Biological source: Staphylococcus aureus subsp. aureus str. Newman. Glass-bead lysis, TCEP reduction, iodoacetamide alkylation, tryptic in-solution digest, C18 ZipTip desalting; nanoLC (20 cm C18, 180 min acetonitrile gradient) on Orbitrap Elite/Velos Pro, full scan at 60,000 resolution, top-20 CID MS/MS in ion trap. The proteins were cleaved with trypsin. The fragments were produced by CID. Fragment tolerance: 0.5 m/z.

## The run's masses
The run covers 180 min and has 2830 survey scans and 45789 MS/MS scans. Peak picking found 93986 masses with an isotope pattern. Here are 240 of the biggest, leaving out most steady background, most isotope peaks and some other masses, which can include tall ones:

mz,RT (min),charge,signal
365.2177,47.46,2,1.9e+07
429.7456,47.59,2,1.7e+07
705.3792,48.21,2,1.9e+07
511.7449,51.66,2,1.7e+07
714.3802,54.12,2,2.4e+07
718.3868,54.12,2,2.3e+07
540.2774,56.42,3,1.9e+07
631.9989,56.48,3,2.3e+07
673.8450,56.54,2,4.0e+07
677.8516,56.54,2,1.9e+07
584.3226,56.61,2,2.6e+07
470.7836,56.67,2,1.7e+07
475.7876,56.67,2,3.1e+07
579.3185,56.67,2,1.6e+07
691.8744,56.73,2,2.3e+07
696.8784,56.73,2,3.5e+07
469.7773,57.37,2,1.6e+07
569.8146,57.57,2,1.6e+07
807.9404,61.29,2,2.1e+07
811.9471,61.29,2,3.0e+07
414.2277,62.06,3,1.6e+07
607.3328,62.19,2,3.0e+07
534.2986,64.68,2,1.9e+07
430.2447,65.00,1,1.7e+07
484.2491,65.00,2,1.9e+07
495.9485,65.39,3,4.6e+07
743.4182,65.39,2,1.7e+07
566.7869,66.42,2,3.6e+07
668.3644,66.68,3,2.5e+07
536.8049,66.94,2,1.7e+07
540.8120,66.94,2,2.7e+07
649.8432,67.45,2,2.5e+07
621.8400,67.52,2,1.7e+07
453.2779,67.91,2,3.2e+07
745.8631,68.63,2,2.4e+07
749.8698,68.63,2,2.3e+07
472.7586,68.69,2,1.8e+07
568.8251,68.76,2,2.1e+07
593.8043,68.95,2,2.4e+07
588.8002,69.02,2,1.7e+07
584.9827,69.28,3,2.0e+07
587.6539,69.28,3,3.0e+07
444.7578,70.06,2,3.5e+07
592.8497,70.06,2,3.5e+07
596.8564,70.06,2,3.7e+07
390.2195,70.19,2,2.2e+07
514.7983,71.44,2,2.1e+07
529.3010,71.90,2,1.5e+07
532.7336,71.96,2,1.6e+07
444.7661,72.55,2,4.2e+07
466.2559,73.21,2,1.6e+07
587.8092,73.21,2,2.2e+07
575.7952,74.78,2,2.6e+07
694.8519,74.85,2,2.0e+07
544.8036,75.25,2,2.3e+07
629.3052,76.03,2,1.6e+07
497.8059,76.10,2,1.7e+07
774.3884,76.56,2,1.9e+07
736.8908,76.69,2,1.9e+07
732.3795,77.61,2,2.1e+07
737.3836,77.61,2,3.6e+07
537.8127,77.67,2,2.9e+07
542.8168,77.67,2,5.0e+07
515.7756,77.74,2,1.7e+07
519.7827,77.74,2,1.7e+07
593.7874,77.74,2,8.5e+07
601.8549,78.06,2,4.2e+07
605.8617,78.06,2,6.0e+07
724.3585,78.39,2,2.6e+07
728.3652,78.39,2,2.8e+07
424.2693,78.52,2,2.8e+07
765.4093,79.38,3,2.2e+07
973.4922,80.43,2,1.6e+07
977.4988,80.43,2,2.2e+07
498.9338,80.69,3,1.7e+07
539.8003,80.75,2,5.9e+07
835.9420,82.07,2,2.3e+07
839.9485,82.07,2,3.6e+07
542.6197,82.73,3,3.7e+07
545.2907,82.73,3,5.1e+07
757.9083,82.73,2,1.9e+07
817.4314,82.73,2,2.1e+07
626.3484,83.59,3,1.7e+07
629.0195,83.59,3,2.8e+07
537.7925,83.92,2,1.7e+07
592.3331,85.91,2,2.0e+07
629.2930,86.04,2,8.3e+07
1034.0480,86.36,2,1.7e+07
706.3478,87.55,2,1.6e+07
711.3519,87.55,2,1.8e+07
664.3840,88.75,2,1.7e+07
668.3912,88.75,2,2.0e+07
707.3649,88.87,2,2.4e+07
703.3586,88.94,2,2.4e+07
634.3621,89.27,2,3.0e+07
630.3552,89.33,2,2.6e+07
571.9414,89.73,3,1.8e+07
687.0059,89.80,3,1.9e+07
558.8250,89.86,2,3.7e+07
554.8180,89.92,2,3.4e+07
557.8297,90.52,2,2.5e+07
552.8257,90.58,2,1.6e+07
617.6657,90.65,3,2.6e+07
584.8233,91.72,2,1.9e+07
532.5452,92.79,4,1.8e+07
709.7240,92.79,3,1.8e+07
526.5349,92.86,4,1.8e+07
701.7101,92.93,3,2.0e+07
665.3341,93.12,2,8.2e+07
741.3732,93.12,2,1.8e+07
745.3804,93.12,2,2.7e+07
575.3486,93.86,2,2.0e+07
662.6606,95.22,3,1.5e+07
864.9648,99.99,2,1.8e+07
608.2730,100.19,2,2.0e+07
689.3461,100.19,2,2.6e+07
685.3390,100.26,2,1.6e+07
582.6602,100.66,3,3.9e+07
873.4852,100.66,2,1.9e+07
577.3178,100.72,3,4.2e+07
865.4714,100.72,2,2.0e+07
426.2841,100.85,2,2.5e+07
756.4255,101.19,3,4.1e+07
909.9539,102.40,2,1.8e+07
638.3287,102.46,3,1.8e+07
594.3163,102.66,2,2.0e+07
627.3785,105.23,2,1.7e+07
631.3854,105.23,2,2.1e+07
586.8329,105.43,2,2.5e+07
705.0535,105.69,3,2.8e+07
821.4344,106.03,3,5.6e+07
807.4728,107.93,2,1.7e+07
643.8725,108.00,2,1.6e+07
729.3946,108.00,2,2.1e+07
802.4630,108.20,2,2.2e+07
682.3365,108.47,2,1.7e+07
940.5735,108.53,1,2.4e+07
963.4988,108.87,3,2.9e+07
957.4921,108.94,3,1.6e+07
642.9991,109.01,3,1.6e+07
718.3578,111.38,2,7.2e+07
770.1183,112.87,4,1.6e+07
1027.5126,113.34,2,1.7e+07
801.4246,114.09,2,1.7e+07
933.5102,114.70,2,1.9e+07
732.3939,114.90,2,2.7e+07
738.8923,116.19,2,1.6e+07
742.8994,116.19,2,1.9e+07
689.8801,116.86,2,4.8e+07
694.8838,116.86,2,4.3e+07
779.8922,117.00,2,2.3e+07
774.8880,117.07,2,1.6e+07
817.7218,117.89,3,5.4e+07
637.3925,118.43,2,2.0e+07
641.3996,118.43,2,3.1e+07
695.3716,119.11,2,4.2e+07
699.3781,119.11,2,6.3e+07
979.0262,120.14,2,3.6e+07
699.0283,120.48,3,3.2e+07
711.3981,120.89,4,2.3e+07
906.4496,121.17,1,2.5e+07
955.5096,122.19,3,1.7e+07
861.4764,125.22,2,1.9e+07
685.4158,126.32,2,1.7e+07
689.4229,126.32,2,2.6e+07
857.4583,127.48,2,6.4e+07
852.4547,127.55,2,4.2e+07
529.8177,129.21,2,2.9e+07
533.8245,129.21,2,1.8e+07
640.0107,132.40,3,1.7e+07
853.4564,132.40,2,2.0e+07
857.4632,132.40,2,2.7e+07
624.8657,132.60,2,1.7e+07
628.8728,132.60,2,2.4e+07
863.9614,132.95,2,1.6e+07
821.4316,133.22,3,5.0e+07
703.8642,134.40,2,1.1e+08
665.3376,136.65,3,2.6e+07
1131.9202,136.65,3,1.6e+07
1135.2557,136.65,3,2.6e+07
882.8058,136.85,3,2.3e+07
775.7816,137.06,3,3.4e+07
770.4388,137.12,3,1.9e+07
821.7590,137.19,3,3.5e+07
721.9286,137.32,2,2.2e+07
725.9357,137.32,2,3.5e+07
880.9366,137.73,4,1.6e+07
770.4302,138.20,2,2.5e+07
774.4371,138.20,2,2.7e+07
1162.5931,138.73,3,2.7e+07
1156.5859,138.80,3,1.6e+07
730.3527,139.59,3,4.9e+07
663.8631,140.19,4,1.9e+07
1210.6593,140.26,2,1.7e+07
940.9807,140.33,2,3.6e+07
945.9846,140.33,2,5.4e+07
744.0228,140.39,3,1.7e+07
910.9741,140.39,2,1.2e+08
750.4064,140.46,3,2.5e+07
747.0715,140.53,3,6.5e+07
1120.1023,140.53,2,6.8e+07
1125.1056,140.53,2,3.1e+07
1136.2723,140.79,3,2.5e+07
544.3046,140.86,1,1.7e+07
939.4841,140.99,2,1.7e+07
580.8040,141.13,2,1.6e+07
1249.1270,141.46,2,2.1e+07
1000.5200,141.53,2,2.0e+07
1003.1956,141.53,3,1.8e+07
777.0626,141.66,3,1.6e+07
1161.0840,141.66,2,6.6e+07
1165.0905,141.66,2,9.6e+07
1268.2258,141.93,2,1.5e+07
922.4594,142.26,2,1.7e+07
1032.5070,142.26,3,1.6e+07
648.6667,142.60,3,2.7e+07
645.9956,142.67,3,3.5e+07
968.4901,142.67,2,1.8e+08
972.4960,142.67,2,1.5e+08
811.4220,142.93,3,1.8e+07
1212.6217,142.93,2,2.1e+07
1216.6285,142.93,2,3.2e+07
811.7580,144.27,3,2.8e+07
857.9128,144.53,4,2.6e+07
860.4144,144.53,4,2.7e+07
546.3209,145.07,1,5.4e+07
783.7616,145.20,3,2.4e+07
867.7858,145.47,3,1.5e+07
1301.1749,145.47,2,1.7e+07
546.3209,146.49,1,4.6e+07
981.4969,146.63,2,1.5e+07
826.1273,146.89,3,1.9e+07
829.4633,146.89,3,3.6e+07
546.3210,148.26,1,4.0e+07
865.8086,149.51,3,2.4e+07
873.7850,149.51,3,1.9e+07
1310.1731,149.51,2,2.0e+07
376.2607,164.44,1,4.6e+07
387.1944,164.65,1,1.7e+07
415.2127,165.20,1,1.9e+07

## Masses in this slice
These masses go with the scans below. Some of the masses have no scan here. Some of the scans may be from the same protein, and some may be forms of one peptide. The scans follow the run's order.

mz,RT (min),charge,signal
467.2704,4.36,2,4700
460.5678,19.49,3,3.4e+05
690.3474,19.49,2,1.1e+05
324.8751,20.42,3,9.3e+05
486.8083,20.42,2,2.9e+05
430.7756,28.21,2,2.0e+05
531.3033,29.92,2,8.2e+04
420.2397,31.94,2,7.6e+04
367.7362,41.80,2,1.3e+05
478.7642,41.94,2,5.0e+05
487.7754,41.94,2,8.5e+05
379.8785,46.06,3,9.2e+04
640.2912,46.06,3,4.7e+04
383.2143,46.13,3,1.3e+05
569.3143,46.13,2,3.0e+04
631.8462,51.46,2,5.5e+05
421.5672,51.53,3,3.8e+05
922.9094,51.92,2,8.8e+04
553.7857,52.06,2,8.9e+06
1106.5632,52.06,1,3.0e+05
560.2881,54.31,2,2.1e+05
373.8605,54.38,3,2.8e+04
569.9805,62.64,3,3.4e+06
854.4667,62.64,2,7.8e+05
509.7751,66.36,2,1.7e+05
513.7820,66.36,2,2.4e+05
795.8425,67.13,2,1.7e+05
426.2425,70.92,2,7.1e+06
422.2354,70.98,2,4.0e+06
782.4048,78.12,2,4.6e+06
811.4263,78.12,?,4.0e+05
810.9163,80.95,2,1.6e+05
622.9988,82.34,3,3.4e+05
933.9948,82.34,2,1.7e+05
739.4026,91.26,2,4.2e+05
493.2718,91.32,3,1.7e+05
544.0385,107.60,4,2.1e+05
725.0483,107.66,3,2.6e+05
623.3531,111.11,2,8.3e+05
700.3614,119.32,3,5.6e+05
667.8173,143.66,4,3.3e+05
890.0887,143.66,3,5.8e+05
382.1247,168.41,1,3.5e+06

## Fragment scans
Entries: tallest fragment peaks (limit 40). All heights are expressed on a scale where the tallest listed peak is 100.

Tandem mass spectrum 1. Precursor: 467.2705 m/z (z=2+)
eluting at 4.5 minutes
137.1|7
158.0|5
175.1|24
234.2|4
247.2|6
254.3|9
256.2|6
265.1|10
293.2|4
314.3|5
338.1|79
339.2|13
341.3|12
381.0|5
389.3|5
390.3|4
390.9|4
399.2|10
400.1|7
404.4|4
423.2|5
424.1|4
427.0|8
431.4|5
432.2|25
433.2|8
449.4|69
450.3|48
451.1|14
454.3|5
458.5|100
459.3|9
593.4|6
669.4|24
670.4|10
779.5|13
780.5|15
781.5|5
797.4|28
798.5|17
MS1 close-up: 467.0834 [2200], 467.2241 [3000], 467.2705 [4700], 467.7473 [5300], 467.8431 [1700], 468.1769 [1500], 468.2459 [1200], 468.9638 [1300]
Candidate sequences:
* K[Label:13C(6)15N(2)]QAQESVK[Label:13C(6)15N(2)] (prob. 0.99)
Peak identities:
- y2, 254.3
- y3, 341.3
- y6, 669.4
- y7, 797.4
- y7^2+, 399.2
- b2, 265.1
- b5, 593.4
- b7, 779.5
- y1-H2O, 137.1
- y7-NH3, 780.5
- b2-H2O, 247.2
- precursor-H2O^2+, 458.5
- y6 isotope, 670.4
- y7-NH3 isotope, 781.5
- y7 isotope, 798.5

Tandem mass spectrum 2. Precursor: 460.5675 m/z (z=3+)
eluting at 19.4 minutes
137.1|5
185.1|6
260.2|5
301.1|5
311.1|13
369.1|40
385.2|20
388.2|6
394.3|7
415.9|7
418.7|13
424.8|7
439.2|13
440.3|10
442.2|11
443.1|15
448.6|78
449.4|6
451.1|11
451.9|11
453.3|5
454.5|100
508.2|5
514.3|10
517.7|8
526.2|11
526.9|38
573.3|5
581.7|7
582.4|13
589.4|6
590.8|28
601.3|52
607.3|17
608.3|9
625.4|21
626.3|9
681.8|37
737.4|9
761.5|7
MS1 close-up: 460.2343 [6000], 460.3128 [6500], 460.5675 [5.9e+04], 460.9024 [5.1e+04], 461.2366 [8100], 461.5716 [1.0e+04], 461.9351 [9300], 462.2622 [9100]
Candidate sequences:
* QAQESVK[Label:13C(6)15N(2)]SEAER[Label:13C(6)15N(4)] (prob. 0.99)
Peak identities:
- y1, 185.1
- y3, 385.2
- y4, 514.3
- y5, 601.3
- y5^2+, 301.1
- y6, 737.4
- y6^2+, 369.1
- y7^2+, 418.7
- y9^2+, 526.9
- y10^2+, 590.8
- y10^3+, 394.3
- y8-H2O^2+, 453.3
- b3-NH3, 311.1
- b4-H2O, 439.2
- b5-H2O, 526.2
- b6-H2O, 625.4
- b7-H2O, 761.5
- b8-H2O^2+, 424.8
- b11-H2O^2+, 589.4
- precursor-H2O^3+, 454.5

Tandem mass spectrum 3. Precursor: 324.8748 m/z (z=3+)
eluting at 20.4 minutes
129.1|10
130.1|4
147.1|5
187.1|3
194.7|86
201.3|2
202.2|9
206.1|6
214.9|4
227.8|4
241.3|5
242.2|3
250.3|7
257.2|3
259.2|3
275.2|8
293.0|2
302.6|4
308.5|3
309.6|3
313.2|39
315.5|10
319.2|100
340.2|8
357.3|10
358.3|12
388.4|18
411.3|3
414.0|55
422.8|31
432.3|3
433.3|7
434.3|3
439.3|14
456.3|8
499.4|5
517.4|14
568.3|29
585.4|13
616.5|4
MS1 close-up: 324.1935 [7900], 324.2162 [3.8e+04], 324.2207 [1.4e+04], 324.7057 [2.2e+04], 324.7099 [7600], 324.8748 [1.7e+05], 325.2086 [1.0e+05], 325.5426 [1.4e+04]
Candidate sequences:
* KEVVELKK (prob. 0.99)
Peak identities:
- y1, 147.1
- y2, 275.2
- y3, 388.4
- y3^2+, 194.7
- y4, 517.4
- y4^2+, 259.2
- y5, 616.5
- y6^2+, 358.3
- y7^2+, 422.8
- b3, 357.3
- b4, 456.3
- b5, 585.4
- b7^2+, 414.0
- y1-H2O, 129.1
- y2-H2O, 257.2
- y4-H2O, 499.4
- b3-NH3, 340.2
- b4-NH3, 439.3
- b5-NH3, 568.3
- precursor-H2O^3+, 319.2

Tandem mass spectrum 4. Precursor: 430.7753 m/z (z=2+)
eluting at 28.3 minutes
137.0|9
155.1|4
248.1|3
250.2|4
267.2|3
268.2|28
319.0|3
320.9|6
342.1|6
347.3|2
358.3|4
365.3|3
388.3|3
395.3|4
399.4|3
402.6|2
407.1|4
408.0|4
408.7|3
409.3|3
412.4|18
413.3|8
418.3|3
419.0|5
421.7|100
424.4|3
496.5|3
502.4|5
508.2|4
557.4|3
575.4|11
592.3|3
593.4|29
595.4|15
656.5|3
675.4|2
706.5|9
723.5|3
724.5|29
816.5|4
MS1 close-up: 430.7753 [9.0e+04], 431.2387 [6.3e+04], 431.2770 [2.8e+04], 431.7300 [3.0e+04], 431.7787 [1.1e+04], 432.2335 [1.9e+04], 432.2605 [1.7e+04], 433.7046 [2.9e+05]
Candidate sequences:
* K[Label:13C(6)15N(2)]EVVELK[Label:13C(6)15N(2)] (prob. 0.99)
Peak identities:
- y1, 155.1
- y2, 268.2
- y4, 496.5
- y5, 595.4
- y6, 724.5
- b3, 365.3
- b5, 593.4
- b6, 706.5
- y1-H2O, 137.0
- y2-H2O, 250.2
- b2-H2O, 248.1
- b3-H2O, 347.3
- b5-H2O, 575.4
- precursor-H2O^2+, 421.7

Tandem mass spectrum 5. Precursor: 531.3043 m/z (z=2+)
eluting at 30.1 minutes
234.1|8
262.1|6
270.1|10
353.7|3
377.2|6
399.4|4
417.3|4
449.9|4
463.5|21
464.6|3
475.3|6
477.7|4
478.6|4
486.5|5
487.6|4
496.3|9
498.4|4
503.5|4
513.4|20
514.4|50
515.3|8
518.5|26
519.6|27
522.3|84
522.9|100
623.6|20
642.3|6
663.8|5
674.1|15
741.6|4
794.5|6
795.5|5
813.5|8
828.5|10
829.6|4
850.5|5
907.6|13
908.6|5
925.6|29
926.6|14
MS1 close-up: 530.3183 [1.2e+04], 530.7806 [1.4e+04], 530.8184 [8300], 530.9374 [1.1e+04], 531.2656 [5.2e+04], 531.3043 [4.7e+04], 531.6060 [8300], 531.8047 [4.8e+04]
Candidate sequences:
* K[Label:13C(6)15N(2)]PSEC[Carbamidomethyl]IALK[Label:13C(6)15N(2)] (prob. 0.98)
Peak identities:
- y6, 741.6
- y7, 828.5
- y8, 925.6
- y8^2+, 463.5
- b2, 234.1
- b7, 794.5
- b8, 907.6
- precursor-H2O^2+, 522.3
- y7 isotope, 829.6
- y8 isotope, 926.6

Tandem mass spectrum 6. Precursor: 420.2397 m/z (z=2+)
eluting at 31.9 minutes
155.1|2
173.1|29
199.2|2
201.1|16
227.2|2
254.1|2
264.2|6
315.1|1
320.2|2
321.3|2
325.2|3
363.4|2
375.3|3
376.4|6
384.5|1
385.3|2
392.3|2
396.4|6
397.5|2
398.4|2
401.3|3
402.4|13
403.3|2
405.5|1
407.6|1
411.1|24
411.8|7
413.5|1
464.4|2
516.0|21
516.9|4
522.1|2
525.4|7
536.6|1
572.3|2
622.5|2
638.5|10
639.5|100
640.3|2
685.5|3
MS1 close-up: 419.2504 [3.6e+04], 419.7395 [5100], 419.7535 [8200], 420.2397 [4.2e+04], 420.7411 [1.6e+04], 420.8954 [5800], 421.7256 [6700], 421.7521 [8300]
Candidate sequences:
* SLNEAGIK[Label:13C(6)15N(2)] (prob. 0.99)
Peak identities:
- y3, 325.2
- y4, 396.4
- y5, 525.4
- y6, 639.5
- b2, 201.1
- b6, 572.3
- b7, 685.5
- a2, 173.1
- precursor-H2O^2+, 411.1

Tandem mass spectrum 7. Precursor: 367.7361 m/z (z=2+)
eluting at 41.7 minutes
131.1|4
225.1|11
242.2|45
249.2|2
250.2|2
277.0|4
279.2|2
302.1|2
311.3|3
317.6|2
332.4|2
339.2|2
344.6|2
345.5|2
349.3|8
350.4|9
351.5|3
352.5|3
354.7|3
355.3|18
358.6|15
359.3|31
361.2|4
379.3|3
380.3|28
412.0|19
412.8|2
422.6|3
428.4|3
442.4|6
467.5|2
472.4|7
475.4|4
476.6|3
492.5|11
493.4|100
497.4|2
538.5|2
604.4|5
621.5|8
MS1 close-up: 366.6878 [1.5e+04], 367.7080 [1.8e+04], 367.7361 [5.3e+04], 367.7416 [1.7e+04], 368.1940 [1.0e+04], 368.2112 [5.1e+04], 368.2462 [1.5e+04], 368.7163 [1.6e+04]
Candidate sequences:
* LQIPAGK[Label:13C(6)15N(2)] (prob. 0.95)
Peak identities:
- y4, 380.3
- y5, 493.4
- y6, 621.5
- y6^2+, 311.3
- b2, 242.2
- b3, 355.3
- y5-H2O, 475.4
- y6-NH3, 604.4
- b2-NH3, 225.1
- precursor-H2O^2+, 358.6

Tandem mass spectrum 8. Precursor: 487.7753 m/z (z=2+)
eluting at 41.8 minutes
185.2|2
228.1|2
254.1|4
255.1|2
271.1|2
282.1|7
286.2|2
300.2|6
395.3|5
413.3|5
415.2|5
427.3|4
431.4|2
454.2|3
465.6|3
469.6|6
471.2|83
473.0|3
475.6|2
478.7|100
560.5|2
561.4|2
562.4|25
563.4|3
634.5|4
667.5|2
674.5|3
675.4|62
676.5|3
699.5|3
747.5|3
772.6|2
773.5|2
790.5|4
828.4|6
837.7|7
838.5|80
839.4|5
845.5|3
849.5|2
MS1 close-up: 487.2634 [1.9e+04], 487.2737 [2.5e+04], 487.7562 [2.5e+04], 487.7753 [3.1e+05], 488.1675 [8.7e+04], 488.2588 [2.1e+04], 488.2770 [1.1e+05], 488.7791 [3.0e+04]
Candidate sequences:
* K[Label:13C(6)15N(2)]YIFTER[Label:13C(6)15N(4)] (prob. 0.99)
Peak identities:
- y1, 185.2
- y3, 415.2
- y4, 562.4
- y5, 675.4
- y6, 838.5
- b2, 300.2
- b3, 413.3
- b4, 560.5
- b6, 790.5
- b3-H2O, 395.3
- precursor-H2O^2+, 478.7
- y4 isotope, 563.4
- y5 isotope, 676.5
- y6 isotope, 839.4

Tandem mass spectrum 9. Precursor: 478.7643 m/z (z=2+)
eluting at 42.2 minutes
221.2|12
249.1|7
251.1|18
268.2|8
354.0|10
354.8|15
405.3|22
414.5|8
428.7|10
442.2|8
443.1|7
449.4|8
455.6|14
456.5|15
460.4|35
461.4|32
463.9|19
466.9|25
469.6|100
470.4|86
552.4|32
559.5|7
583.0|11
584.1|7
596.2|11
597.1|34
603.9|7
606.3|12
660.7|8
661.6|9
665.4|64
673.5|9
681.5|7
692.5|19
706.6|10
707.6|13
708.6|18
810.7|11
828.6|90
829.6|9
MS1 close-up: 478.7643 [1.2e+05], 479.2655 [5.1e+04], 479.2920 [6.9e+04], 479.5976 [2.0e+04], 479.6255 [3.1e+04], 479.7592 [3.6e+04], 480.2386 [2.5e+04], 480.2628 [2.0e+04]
Candidate sequences:
* KYIFTER (prob. 0.90)
Peak identities:
- y4, 552.4
- y5, 665.4
- y6, 828.6
- y3 or b3, 405.3
- precursor-H2O^2+, 469.6
- y6 isotope, 829.6

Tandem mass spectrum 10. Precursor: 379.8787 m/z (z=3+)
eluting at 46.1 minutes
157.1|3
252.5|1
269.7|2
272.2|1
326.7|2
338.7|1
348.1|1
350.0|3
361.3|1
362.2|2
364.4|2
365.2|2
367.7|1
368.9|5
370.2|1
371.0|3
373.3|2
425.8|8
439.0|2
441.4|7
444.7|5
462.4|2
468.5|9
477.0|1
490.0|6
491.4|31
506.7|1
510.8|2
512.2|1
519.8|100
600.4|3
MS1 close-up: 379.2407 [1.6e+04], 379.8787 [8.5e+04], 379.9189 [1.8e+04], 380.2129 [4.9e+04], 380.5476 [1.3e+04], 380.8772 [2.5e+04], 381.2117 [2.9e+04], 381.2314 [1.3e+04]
Candidate sequences:
* VGMIHGGLTPR (prob. 0.99)
Peak identities:
- y6, 600.4
- y8^2+, 425.8
- y9^2+, 491.4
- y10^2+, 519.8
- y4-H2O, 468.5
- y10-H2O^2+, 510.8

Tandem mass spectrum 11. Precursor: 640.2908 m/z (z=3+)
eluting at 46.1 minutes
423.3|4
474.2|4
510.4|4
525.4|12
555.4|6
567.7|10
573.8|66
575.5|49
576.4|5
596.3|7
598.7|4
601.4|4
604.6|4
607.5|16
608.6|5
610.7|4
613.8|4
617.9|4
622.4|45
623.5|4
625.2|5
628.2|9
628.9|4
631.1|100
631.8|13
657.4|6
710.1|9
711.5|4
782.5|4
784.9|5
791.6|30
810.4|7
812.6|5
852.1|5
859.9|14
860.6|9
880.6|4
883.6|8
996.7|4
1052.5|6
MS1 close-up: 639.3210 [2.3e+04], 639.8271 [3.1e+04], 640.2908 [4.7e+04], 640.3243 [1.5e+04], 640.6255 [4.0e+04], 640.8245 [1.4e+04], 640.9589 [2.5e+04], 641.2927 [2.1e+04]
Candidate sequences:
* VTHYDQVEHSDGEAFGK (prob. 0.90)
Peak identities:
- y8, 810.4
- y9^2+, 474.2
- y13^2+, 710.1
- y14^2+, 791.6
- y15^2+, 859.9
- y15^3+, 573.8
- y16^3+, 607.5
- b9^2+, 555.4
- b10^2+, 598.7
- b14^2+, 784.9
- y15-H2O^3+, 567.7

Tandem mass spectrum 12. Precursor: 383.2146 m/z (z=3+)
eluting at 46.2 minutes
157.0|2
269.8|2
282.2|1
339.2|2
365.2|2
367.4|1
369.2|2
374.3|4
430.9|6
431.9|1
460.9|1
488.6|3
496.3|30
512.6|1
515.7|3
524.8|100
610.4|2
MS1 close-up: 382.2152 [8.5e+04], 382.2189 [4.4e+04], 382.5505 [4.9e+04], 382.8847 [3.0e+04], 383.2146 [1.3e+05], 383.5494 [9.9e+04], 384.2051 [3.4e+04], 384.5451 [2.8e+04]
Relative to scan 10, the neutral mass is about 10.01 Da heavier. Moved by the same mass, divided by the ion's charge: scan 10's y6 to 610.4, y8^2+ to 430.9, y10^2+ to 524.8.
Candidate sequences:
* VGMIHGGLTPR[Label:13C(6)15N(4)] (prob. 0.99)
Peak identities:
- y4, 496.3
- y6, 610.4
- y8^2+, 430.9
- y10^2+, 524.8
- b5^2+, 269.8
- y10-H2O^2+, 515.7

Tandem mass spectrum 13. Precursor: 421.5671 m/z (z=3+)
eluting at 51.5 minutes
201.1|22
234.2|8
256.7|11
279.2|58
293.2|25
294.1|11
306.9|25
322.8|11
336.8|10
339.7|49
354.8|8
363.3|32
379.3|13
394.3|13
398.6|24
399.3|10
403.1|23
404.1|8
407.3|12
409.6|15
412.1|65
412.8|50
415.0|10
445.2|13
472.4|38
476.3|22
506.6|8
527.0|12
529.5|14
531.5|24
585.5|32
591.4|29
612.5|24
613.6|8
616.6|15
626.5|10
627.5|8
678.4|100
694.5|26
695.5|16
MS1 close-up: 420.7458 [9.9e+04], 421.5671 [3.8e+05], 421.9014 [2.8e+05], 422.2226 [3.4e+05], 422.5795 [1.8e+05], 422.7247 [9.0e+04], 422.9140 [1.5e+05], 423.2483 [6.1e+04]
Candidate sequences:
* TKEIISDIESK (prob. 0.99)
Peak identities:
- y2, 234.2
- y3, 363.3
- y4, 476.3
- y5, 591.4
- y6, 678.4
- y6^2+, 339.7
- b4, 472.4
- b5, 585.5
- b6^2+, 336.8
- b7^2+, 394.3
- b9-H2O^2+, 506.6

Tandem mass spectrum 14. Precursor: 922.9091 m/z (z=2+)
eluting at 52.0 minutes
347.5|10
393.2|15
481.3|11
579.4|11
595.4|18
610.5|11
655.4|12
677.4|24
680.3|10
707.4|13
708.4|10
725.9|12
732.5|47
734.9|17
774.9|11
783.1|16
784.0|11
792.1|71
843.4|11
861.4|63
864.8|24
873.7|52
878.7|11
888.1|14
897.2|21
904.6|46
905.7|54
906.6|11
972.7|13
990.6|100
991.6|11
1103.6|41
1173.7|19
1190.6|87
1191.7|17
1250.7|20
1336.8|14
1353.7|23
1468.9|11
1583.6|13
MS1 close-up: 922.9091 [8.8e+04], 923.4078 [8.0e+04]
Candidate sequences:
* VYNDYSIEEHNGNYK (prob. 0.99)
Peak identities:
- y4, 481.3
- y5, 595.4
- y6, 732.5
- y7, 861.4
- y8, 990.6
- y9, 1103.6
- y10, 1190.6
- y11, 1353.7
- y11^2+, 677.4
- y12, 1468.9
- y12^2+, 734.9
- y13^2+, 792.1
- y14^2+, 873.7
- b5, 655.4
- b10, 1250.7
- y7-H2O, 843.4
- y10-NH3, 1173.7
- y12-H2O^2+, 725.9
- y13-H2O^2+, 783.1
- y11-NH3 or a11, 1336.8
- y8 isotope, 991.6
- y10 isotope, 1191.7

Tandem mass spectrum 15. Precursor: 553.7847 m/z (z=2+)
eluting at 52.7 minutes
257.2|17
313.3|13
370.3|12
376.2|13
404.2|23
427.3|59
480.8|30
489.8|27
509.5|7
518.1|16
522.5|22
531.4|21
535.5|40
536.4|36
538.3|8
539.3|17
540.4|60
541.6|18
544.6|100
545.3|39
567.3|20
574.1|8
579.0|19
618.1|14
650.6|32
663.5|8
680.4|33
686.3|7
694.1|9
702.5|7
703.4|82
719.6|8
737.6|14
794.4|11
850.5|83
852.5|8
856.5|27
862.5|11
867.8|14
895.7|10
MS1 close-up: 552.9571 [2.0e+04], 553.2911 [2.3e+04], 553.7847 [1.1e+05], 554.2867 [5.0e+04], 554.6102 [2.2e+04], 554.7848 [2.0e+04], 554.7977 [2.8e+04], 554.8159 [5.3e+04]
Candidate sequences:
* AGQFYINQR[Label:13C(6)15N(4)] (prob. 0.99)
Peak identities:
- y2, 313.3
- y3, 427.3
- y4, 540.4
- y5, 703.4
- y6, 850.5
- y7^2+, 489.8
- b3, 257.2
- b4, 404.2
- b5, 567.3
- b6, 680.4
- b7, 794.4
- y5-NH3, 686.3
- b6-NH3, 663.5
- a4, 376.2
- a5, 539.3
- precursor-H2O^2+, 544.6

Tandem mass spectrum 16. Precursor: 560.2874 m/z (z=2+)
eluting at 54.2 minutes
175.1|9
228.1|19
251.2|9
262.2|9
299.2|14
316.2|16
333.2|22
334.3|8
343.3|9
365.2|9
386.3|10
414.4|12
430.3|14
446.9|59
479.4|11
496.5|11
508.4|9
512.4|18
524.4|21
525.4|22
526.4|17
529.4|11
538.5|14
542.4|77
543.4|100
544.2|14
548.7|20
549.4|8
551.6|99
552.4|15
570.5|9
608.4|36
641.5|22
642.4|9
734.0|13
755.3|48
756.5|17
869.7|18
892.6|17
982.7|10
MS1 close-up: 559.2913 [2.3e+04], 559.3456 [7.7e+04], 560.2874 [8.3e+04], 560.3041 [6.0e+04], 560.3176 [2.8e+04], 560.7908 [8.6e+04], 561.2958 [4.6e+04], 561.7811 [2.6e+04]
Candidate sequences:
* AGVHFGHQTR[Label:13C(6)15N(4)] (prob. 0.99)
Peak identities:
- y3, 414.4
- y5, 608.4
- y6, 755.3
- y7, 892.6
- y7^2+, 446.9
- y8^2+, 496.5
- b3, 228.1
- b4, 365.2
- b5, 512.4
- precursor-H2O^2+, 551.6
- y6 isotope, 756.5

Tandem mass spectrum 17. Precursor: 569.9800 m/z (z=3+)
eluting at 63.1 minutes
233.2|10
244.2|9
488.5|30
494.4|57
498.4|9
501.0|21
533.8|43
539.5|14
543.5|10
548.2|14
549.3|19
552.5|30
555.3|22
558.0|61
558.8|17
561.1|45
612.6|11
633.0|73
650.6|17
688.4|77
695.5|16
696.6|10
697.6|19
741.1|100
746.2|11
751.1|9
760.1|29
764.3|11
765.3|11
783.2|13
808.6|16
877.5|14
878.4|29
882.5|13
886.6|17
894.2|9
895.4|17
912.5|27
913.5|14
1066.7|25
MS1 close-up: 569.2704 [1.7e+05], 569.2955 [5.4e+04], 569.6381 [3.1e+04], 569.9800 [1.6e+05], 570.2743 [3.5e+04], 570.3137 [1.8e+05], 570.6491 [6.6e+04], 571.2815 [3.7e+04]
Candidate sequences:
* QVSEDGGQVLFVGTK[Label:13C(6)15N(2)]K[Label:13C(6)15N(2)] (prob. 0.90)
Peak identities:
- y5, 548.2
- y6, 695.5
- y7, 808.6
- y12^2+, 633.0
- y13^2+, 697.6
- y14^2+, 741.1
- y14^3+, 494.4
- y13-H2O^2+, 688.4
- b9-H2O, 882.5
- b10-H2O^2+, 498.4

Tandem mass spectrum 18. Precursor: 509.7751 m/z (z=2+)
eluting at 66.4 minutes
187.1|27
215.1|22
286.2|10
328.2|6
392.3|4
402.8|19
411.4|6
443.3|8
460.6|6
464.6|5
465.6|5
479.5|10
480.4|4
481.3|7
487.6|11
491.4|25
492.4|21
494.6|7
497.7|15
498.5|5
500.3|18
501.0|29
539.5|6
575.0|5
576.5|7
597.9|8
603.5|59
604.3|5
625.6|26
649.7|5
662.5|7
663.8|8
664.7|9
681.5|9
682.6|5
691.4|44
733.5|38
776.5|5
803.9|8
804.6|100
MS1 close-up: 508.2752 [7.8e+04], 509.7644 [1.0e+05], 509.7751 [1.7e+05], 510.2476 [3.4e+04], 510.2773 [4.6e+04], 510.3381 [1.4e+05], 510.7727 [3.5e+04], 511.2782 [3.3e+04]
Candidate sequences:
* DVLDNTTLK (prob. 0.90)
Peak identities:
- y5, 576.5
- y6, 691.4
- y7, 804.6
- y7^2+, 402.8
- b2, 215.1
- b3, 328.2
- b4, 443.3
- b5-H2O, 539.5
- a2, 187.1
- precursor-H2O^2+, 501.0

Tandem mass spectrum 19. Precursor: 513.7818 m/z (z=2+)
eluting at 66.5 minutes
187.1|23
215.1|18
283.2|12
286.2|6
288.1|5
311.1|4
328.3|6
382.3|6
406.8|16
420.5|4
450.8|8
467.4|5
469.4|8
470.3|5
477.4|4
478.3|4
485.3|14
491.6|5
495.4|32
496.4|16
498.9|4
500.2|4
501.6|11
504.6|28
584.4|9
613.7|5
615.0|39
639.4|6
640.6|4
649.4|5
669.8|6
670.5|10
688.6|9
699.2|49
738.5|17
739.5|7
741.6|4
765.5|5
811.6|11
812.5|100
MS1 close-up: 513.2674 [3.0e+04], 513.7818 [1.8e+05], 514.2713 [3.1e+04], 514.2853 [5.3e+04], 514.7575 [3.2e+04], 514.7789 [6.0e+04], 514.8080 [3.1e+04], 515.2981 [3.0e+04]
Compared with scan 18, the neutral mass is about 8.01 Da heavier. Shared peaks include scan 18's b2 and b3. Moved by the same mass, divided by the ion's charge: scan 18's y5 to 584.4, y6 to 699.2, y7 to 812.5, y7^2+ to 406.8.
Candidate sequences:
* DVLDNTTLK[Label:13C(6)15N(2)] (prob. 0.98)
Peak identities:
- y5, 584.4
- y6, 699.2
- y7, 812.5
- y7^2+, 406.8
- b2, 215.1
- b3, 328.3
- b7-H2O, 741.6
- a2, 187.1
- precursor-H2O^2+, 504.6

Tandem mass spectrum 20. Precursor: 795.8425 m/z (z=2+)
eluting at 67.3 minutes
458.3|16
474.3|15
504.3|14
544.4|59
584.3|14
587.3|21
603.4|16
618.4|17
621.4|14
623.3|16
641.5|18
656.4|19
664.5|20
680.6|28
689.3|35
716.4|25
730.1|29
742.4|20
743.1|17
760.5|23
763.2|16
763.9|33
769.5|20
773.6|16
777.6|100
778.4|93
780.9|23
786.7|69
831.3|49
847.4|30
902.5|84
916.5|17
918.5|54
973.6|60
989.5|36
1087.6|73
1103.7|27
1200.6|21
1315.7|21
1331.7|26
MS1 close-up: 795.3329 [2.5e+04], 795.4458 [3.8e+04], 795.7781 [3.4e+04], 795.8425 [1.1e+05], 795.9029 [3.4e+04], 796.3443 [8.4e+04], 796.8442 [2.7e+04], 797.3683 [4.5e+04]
Candidate sequences:
* M[Oxidation]QDLNAADEEAAMR[Label:13C(6)15N(4)] (prob. 0.99)
Peak identities:
- y4, 458.3
- y5, 587.3
- y6, 716.4
- y7, 831.3
- y8, 902.5
- y9, 973.6
- y10, 1087.6
- y10^2+, 544.4
- y11, 1200.6
- y12, 1315.7
- b4, 504.3
- b5, 618.4
- b6, 689.3
- b7, 760.5
- b7-H2O, 742.4
- precursor-H2O^2+, 786.7

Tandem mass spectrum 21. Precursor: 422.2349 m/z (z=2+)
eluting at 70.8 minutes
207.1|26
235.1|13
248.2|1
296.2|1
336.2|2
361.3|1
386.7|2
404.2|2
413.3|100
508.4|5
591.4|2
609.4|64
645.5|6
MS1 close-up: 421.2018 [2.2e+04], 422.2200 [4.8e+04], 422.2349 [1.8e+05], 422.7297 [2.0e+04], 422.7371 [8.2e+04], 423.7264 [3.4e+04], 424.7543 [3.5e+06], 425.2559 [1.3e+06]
Candidate sequences:
* SFTFITK (prob. 0.99)
Peak identities:
- y2, 248.2
- y3, 361.3
- y4, 508.4
- y5, 609.4
- b2, 235.1
- b3, 336.2
- y5-H2O, 591.4
- a2, 207.1
- precursor-H2O^2+, 413.3

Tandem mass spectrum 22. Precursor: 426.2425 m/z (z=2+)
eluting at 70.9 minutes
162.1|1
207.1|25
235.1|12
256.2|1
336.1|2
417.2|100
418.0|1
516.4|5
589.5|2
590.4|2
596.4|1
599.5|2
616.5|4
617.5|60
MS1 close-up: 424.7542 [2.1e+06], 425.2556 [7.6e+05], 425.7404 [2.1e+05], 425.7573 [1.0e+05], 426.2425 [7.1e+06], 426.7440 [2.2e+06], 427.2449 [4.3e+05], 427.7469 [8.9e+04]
Relative to scan 21, this peptide measures about 8.02 Da heavier. Shared peaks include that scan's b2 and b3. Moved by the same mass: scan 21's y2 to 256.2, y4 to 516.4, y5 to 617.5.
Candidate sequences:
* SFTFITK[Label:13C(6)15N(2)] (prob. 0.98)
Peak identities:
- y2, 256.2
- y4, 516.4
- y5, 617.5
- b2, 235.1
- b3, 336.1
- b5, 596.4
- a2, 207.1
- precursor-H2O^2+, 417.2

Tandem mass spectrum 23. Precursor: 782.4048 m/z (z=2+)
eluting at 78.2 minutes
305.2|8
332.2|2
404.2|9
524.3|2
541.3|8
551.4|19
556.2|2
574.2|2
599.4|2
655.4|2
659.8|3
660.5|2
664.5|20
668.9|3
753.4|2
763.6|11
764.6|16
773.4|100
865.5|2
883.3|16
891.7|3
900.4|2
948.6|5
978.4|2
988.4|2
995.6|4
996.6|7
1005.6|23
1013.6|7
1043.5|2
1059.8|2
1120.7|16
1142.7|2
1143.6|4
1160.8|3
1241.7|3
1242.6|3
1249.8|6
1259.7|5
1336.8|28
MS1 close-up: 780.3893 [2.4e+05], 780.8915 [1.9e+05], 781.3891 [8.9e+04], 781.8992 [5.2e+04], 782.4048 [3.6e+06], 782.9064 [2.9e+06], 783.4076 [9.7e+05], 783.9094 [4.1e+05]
Compared with scan 17, this peptide measures about 144.12 Da lighter. Shifted by that mass, divided by the ion's charge: that scan's y5 to 404.2 (y4 here), y6 to 551.4 (y5 here), y7 to 664.5 (y6 here), y14^2+ to 668.9 (y13^2+ here).
Candidate sequences:
* QVSEDGGQVLFVGTK (prob. 0.99)
Peak identities:
- y3, 305.2
- y4, 404.2
- y5, 551.4
- y6, 664.5
- y7, 763.6
- y8, 891.7
- y9, 948.6
- y10, 1005.6
- y11, 1120.7
- y12, 1249.8
- y13, 1336.8
- y13^2+, 668.9
- b9, 900.4
- b10, 1013.6
- b11, 1160.8
- b12, 1259.7
- b5-H2O, 541.3
- b6-NH3, 599.4
- b7-H2O, 655.4
- b10-H2O, 995.6
- b10-NH3, 996.6
- b11-H2O, 1142.7
- b11-NH3, 1143.6
- b12-H2O, 1241.7
- b12-NH3, 1242.6
- precursor-H2O^2+, 773.4

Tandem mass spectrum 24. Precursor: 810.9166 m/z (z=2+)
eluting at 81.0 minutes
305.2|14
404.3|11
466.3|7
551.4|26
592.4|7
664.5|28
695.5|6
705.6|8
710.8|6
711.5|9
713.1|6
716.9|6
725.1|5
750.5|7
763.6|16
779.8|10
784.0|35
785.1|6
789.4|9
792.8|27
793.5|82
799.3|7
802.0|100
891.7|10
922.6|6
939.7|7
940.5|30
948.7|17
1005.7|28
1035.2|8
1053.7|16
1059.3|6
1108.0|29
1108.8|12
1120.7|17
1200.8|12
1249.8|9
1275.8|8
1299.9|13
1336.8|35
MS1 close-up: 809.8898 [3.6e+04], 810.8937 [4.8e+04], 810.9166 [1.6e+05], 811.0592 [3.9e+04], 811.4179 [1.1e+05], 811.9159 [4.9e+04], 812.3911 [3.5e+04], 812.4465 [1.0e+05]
Against scan 23, this peptide measures about 57.02 Da heavier. The peaks in common include that scan's y6, y7, y8, y9, y10, y11, y12 and y13.
Candidate sequences:
* [Carbamidomethyl]-QVSEDGGQVLFVGTK (prob. 0.55)
Peak identities:
- y3, 305.2
- y4, 404.3
- y5, 551.4
- y6, 664.5
- y7, 763.6
- y8, 891.7
- y9, 948.7
- y10, 1005.7
- y11, 1120.7
- y12, 1249.8
- y13, 1336.8
- b9-H2O, 939.7
- b9-NH3, 940.5
- b10-NH3, 1053.7
- b11-NH3, 1200.8
- b12-NH3, 1299.9
- precursor-H2O^2+, 802.0

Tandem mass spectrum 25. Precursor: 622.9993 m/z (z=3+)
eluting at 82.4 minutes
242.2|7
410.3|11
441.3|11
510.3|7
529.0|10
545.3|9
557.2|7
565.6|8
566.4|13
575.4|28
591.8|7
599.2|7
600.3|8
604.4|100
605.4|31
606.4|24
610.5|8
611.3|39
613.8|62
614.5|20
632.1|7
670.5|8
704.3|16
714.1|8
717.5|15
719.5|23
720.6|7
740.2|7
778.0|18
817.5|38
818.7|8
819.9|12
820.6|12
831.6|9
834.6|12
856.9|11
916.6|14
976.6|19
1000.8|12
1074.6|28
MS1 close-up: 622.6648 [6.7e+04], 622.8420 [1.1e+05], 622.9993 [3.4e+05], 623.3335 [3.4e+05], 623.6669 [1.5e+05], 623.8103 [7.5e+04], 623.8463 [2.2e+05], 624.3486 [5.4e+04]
Candidate sequences:
* K[Label:13C(6)15N(2)]INELLDSDNLYQSAK[Label:13C(6)15N(2)] (prob. 0.99)
Peak identities:
- y4, 441.3
- y5, 604.4
- y6, 717.5
- y7, 831.6
- b6, 719.5
- b7, 834.6
- b12^2+, 714.1
- b13^2+, 778.0
- b7-NH3, 817.5
- b15^2+ or y15-H2O^2+, 856.9
- y5 isotope, 605.4
- b6 isotope, 720.6

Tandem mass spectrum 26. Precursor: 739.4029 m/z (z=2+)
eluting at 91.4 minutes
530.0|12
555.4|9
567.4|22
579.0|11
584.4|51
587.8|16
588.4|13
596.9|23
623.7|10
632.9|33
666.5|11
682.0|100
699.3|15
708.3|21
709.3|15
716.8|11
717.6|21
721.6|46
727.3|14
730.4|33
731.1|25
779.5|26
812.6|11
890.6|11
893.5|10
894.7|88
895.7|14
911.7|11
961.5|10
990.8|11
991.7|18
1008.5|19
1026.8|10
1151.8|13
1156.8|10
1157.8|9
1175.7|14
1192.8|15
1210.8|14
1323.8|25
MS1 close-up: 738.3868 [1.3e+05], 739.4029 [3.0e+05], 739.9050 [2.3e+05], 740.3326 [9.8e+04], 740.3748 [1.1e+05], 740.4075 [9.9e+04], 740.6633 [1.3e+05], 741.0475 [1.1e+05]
Against scan 19, the neutral mass is about 451.24 Da heavier. Shared peaks include that scan's y5 and y7. Moved by the same mass: scan 19's b2 to 666.5 (b6 here), b3 to 779.5 (b7 here).
Candidate sequences:
* DAVR[Label:13C(6)15N(4)]DVLDNTTLK[Label:13C(6)15N(2)] (prob. 0.99)
Peak identities:
- y5, 584.4
- y7, 812.6
- y8, 911.7
- y9, 1026.8
- y10, 1192.8
- y12^2+, 682.0
- b5, 567.4
- b6, 666.5
- b7, 779.5
- b8, 894.7
- b9, 1008.5
- b10^2+, 555.4
- b11, 1210.8
- b12, 1323.8
- b9-NH3, 991.7
- y10^2+ or b11-H2O^2+, 596.9
- precursor-H2O^2+, 730.4
- b8 isotope, 895.7

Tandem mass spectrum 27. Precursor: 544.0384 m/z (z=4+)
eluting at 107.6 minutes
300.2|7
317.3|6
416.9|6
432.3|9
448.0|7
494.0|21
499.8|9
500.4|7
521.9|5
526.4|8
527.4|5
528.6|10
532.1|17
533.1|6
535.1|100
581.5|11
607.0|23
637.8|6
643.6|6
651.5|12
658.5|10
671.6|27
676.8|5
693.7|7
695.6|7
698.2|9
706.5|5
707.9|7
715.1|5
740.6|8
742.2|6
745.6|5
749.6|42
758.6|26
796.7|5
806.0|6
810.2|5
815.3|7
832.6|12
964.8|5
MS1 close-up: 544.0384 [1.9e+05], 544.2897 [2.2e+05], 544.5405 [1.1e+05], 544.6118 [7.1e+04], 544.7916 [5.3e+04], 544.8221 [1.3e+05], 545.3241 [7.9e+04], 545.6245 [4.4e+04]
Candidate sequences:
* AKHPFEQFNLESSLIDAVK (prob. 0.99)
Peak identities:
- y3, 317.3
- y4, 432.3
- y6, 658.5
- y7, 745.6
- y8, 832.6
- y8^2+, 416.9
- b10^2+, 607.0
- b11^2+, 671.6
- b12^2+, 715.1
- b13^2+, 758.6
- b17^2+, 964.8
- y3-NH3, 300.2
- b13-H2O^2+, 749.6
- b5 or b15^3+, 581.5

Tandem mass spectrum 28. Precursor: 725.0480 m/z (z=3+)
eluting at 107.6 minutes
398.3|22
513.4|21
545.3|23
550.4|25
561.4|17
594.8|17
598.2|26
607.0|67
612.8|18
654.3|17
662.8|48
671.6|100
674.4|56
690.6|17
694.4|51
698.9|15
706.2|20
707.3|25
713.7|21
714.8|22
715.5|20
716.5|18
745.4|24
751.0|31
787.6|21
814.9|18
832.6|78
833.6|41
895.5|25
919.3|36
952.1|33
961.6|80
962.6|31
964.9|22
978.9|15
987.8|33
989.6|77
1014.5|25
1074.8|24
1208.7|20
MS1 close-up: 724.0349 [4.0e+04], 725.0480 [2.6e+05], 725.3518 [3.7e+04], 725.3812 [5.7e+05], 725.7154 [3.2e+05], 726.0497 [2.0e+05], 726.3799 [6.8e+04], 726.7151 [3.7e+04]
Same neutral mass as scan 27, in a different charge state and at about the same time. Shared peaks include that scan's b10^2+, b11^2+, b12^2+, b17^2+, y7 and y8.
Candidate sequences:
* AKHPFEQFNLESSLIDAVK (prob. 0.99)
Peak identities:
- y5, 545.3
- y7, 745.4
- y8, 832.6
- y9, 961.6
- y10, 1074.8
- y11^2+, 594.8
- y16^2+, 919.3
- y17^2+, 987.8
- b9^2+, 550.4
- b10^2+, 607.0
- b11^2+, 671.6
- b12^2+, 714.8
- b14^2+, 814.9
- b17^2+, 964.9
- b18^2+, 1014.5
- b10-H2O^2+, 598.2
- b12-H2O^2+, 706.2
- y8 isotope, 833.6
- y9 isotope, 962.6

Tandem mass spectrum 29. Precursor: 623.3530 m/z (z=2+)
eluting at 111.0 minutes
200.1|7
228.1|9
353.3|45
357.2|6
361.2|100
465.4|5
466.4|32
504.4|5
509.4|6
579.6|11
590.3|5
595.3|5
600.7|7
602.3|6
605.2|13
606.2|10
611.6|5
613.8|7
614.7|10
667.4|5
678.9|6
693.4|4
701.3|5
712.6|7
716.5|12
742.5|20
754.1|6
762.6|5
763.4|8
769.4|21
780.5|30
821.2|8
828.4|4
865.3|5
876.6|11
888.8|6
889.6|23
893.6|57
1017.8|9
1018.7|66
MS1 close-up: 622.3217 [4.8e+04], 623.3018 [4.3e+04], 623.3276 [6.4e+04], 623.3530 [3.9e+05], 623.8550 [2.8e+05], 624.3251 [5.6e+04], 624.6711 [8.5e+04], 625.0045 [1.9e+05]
Candidate sequences:
* NIEFYLIPTK[Label:13C(6)15N(2)] (prob. 0.99)
Peak identities:
- y3, 353.3
- y4, 466.4
- y5, 579.6
- y6, 742.5
- y7, 889.6
- y8, 1018.7
- b2, 228.1
- b3, 357.2
- b4, 504.4
- b5, 667.4
- b6, 780.5
- b7, 893.6
- b6-H2O, 762.6
- b6-NH3, 763.4
- b7-NH3, 876.6
- a2, 200.1
- precursor-H2O^2+, 614.7

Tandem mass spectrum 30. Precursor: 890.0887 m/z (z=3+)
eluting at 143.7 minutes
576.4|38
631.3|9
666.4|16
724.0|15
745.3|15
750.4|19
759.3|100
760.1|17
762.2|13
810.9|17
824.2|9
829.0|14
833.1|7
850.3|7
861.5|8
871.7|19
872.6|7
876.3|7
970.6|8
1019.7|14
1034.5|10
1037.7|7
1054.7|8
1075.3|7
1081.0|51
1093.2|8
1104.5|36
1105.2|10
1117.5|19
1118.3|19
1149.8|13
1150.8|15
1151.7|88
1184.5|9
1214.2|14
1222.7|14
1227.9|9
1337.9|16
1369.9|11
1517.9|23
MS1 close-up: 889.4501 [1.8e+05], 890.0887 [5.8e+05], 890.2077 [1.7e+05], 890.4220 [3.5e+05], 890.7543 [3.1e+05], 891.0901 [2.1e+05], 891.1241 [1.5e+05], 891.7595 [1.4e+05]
Candidate sequences:
* FK[Label:13C(6)15N(2)]DAMHLADFFDAPYEMFLESK[Label:13C(6)15N(2)] (prob. 0.99)
Peak identities:
- y5, 631.3
- y8, 1054.7
- y9, 1151.7
- y9^2+, 576.4
- y10, 1222.7
- y11, 1337.9
- y17^2+, 1034.5
- b9, 1037.7
- b11^2+, 666.4
- b12^2+, 724.0
- b13, 1517.9
- b13^2+, 759.3
- b18^2+, 1093.2
- b19^2+, 1149.8
- b20^2+, 1214.2
- b13-H2O^2+, 750.4
- b17^2+ or b9-H2O, 1019.7

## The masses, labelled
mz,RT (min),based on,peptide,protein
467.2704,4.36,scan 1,K[Label:13C(6)15N(2)]QAQESVK[Label:13C(6)15N(2)],rpsB
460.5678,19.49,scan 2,QAQESVK[Label:13C(6)15N(2)]SEAER[Label:13C(6)15N(4)],rpsB
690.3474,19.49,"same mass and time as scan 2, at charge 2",QAQESVK[Label:13C(6)15N(2)]SEAER[Label:13C(6)15N(4)],rpsB
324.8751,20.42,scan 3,KEVVELKK,rpsB
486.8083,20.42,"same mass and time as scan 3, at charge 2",KEVVELKK,rpsB
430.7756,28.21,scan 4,K[Label:13C(6)15N(2)]EVVELK[Label:13C(6)15N(2)],rpsB
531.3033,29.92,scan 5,K[Label:13C(6)15N(2)]PSEC[Carbamidomethyl]IALK[Label:13C(6)15N(2)],Phage repressor (A0A0H3K9C9)
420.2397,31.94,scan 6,SLNEAGIK[Label:13C(6)15N(2)],cshB
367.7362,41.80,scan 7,LQIPAGK[Label:13C(6)15N(2)],rplK
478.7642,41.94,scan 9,KYIFTER,rpsB
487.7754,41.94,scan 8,K[Label:13C(6)15N(2)]YIFTER[Label:13C(6)15N(4)],rpsB
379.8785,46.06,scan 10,VGMIHGGLTPR,cshB
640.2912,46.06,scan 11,VTHYDQVEHSDGEAFGK,hemL2
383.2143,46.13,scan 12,VGMIHGGLTPR[Label:13C(6)15N(4)],cshB
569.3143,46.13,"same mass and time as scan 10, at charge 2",VGMIHGGLTPR,cshB
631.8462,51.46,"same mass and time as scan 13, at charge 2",TKEIISDIESK,Uncharacterized protein (A0A0H3K9B0)
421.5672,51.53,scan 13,TKEIISDIESK,Uncharacterized protein (A0A0H3K9B0)
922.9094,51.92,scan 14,VYNDYSIEEHNGNYK,Uncharacterized protein (A0A0H3KA57)
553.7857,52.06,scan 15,AGQFYINQR[Label:13C(6)15N(4)],rpsB
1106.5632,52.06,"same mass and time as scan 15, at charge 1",AGQFYINQR[Label:13C(6)15N(4)],rpsB
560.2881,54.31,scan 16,AGVHFGHQTR[Label:13C(6)15N(4)],rpsB
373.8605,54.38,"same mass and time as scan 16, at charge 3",AGVHFGHQTR[Label:13C(6)15N(4)],rpsB
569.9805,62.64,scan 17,QVSEDGGQVLFVGTK[Label:13C(6)15N(2)]K[Label:13C(6)15N(2)],rpsB
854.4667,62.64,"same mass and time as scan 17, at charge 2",QVSEDGGQVLFVGTK[Label:13C(6)15N(2)]K[Label:13C(6)15N(2)],rpsB
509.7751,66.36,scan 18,DVLDNTTLK,Uncharacterized protein (A0A0H3K8V5)
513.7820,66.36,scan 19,DVLDNTTLK[Label:13C(6)15N(2)],Uncharacterized protein (A0A0H3K8V5)
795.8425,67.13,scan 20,M[Oxidation]QDLNAADEEAAMR[Label:13C(6)15N(4)],rplK
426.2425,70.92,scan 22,SFTFITK[Label:13C(6)15N(2)],rplK
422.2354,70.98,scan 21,SFTFITK,rplK
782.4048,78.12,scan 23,QVSEDGGQVLFVGTK,rpsB
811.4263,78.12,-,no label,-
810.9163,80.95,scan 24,[Carbamidomethyl]-QVSEDGGQVLFVGTK (uncertain),"rpsB, if the peptide is right"
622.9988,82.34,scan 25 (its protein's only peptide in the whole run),K[Label:13C(6)15N(2)]INELLDSDNLYQSAK[Label:13C(6)15N(2)],Uncharacterized protein (A0A0H3KA32) (rests on one peptide)
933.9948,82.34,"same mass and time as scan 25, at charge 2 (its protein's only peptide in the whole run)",K[Label:13C(6)15N(2)]INELLDSDNLYQSAK[Label:13C(6)15N(2)],Uncharacterized protein (A0A0H3KA32) (rests on one peptide)
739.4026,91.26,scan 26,DAVR[Label:13C(6)15N(4)]DVLDNTTLK[Label:13C(6)15N(2)],Uncharacterized protein (A0A0H3K8V5)
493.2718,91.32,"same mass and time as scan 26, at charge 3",DAVR[Label:13C(6)15N(4)]DVLDNTTLK[Label:13C(6)15N(2)],Uncharacterized protein (A0A0H3K8V5)
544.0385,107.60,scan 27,AKHPFEQFNLESSLIDAVK,cshB
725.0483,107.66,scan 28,AKHPFEQFNLESSLIDAVK,cshB
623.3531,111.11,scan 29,NIEFYLIPTK[Label:13C(6)15N(2)],cshB
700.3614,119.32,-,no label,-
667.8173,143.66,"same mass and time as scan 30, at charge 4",FK[Label:13C(6)15N(2)]DAMHLADFFDAPYEMFLESK[Label:13C(6)15N(2)],Uncharacterized protein (A0A0H3K6X7)
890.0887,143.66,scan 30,FK[Label:13C(6)15N(2)]DAMHLADFFDAPYEMFLESK[Label:13C(6)15N(2)],Uncharacterized protein (A0A0H3K6X7)
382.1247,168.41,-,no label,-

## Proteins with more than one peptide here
- Scans 1, 2, 3, 4, 8, 9, 15, 16, 17 and 23: 9 peptides of Small ribosomal subunit protein uS2 (rpsB, A6QGF6). These scans cover residues 12-21, 29-35, 59-95 and 132-139 of its 255 residues. Scan 24 may belong here too.
- Scans 6, 10, 12, 27, 28 and 29: 4 peptides of DEAD-box ATP-dependent RNA helicase CshB (cshB, A0A0H3KGR0). These scans cover residues 2-20, 217-226 and 262-280 of its 448 residues.
- Scans 7, 20, 21 and 22: 3 peptides of Large ribosomal subunit protein uL11 (rplK, P0A0F1). These scans cover residues 11-17, 65-71 and 113-126 of its 140 residues.
- Scans 18, 19 and 26: 2 peptides of Uncharacterized protein (NWMN_1528, A0A0H3K8V5). These scans cover residues 109-121 of its 140 residues.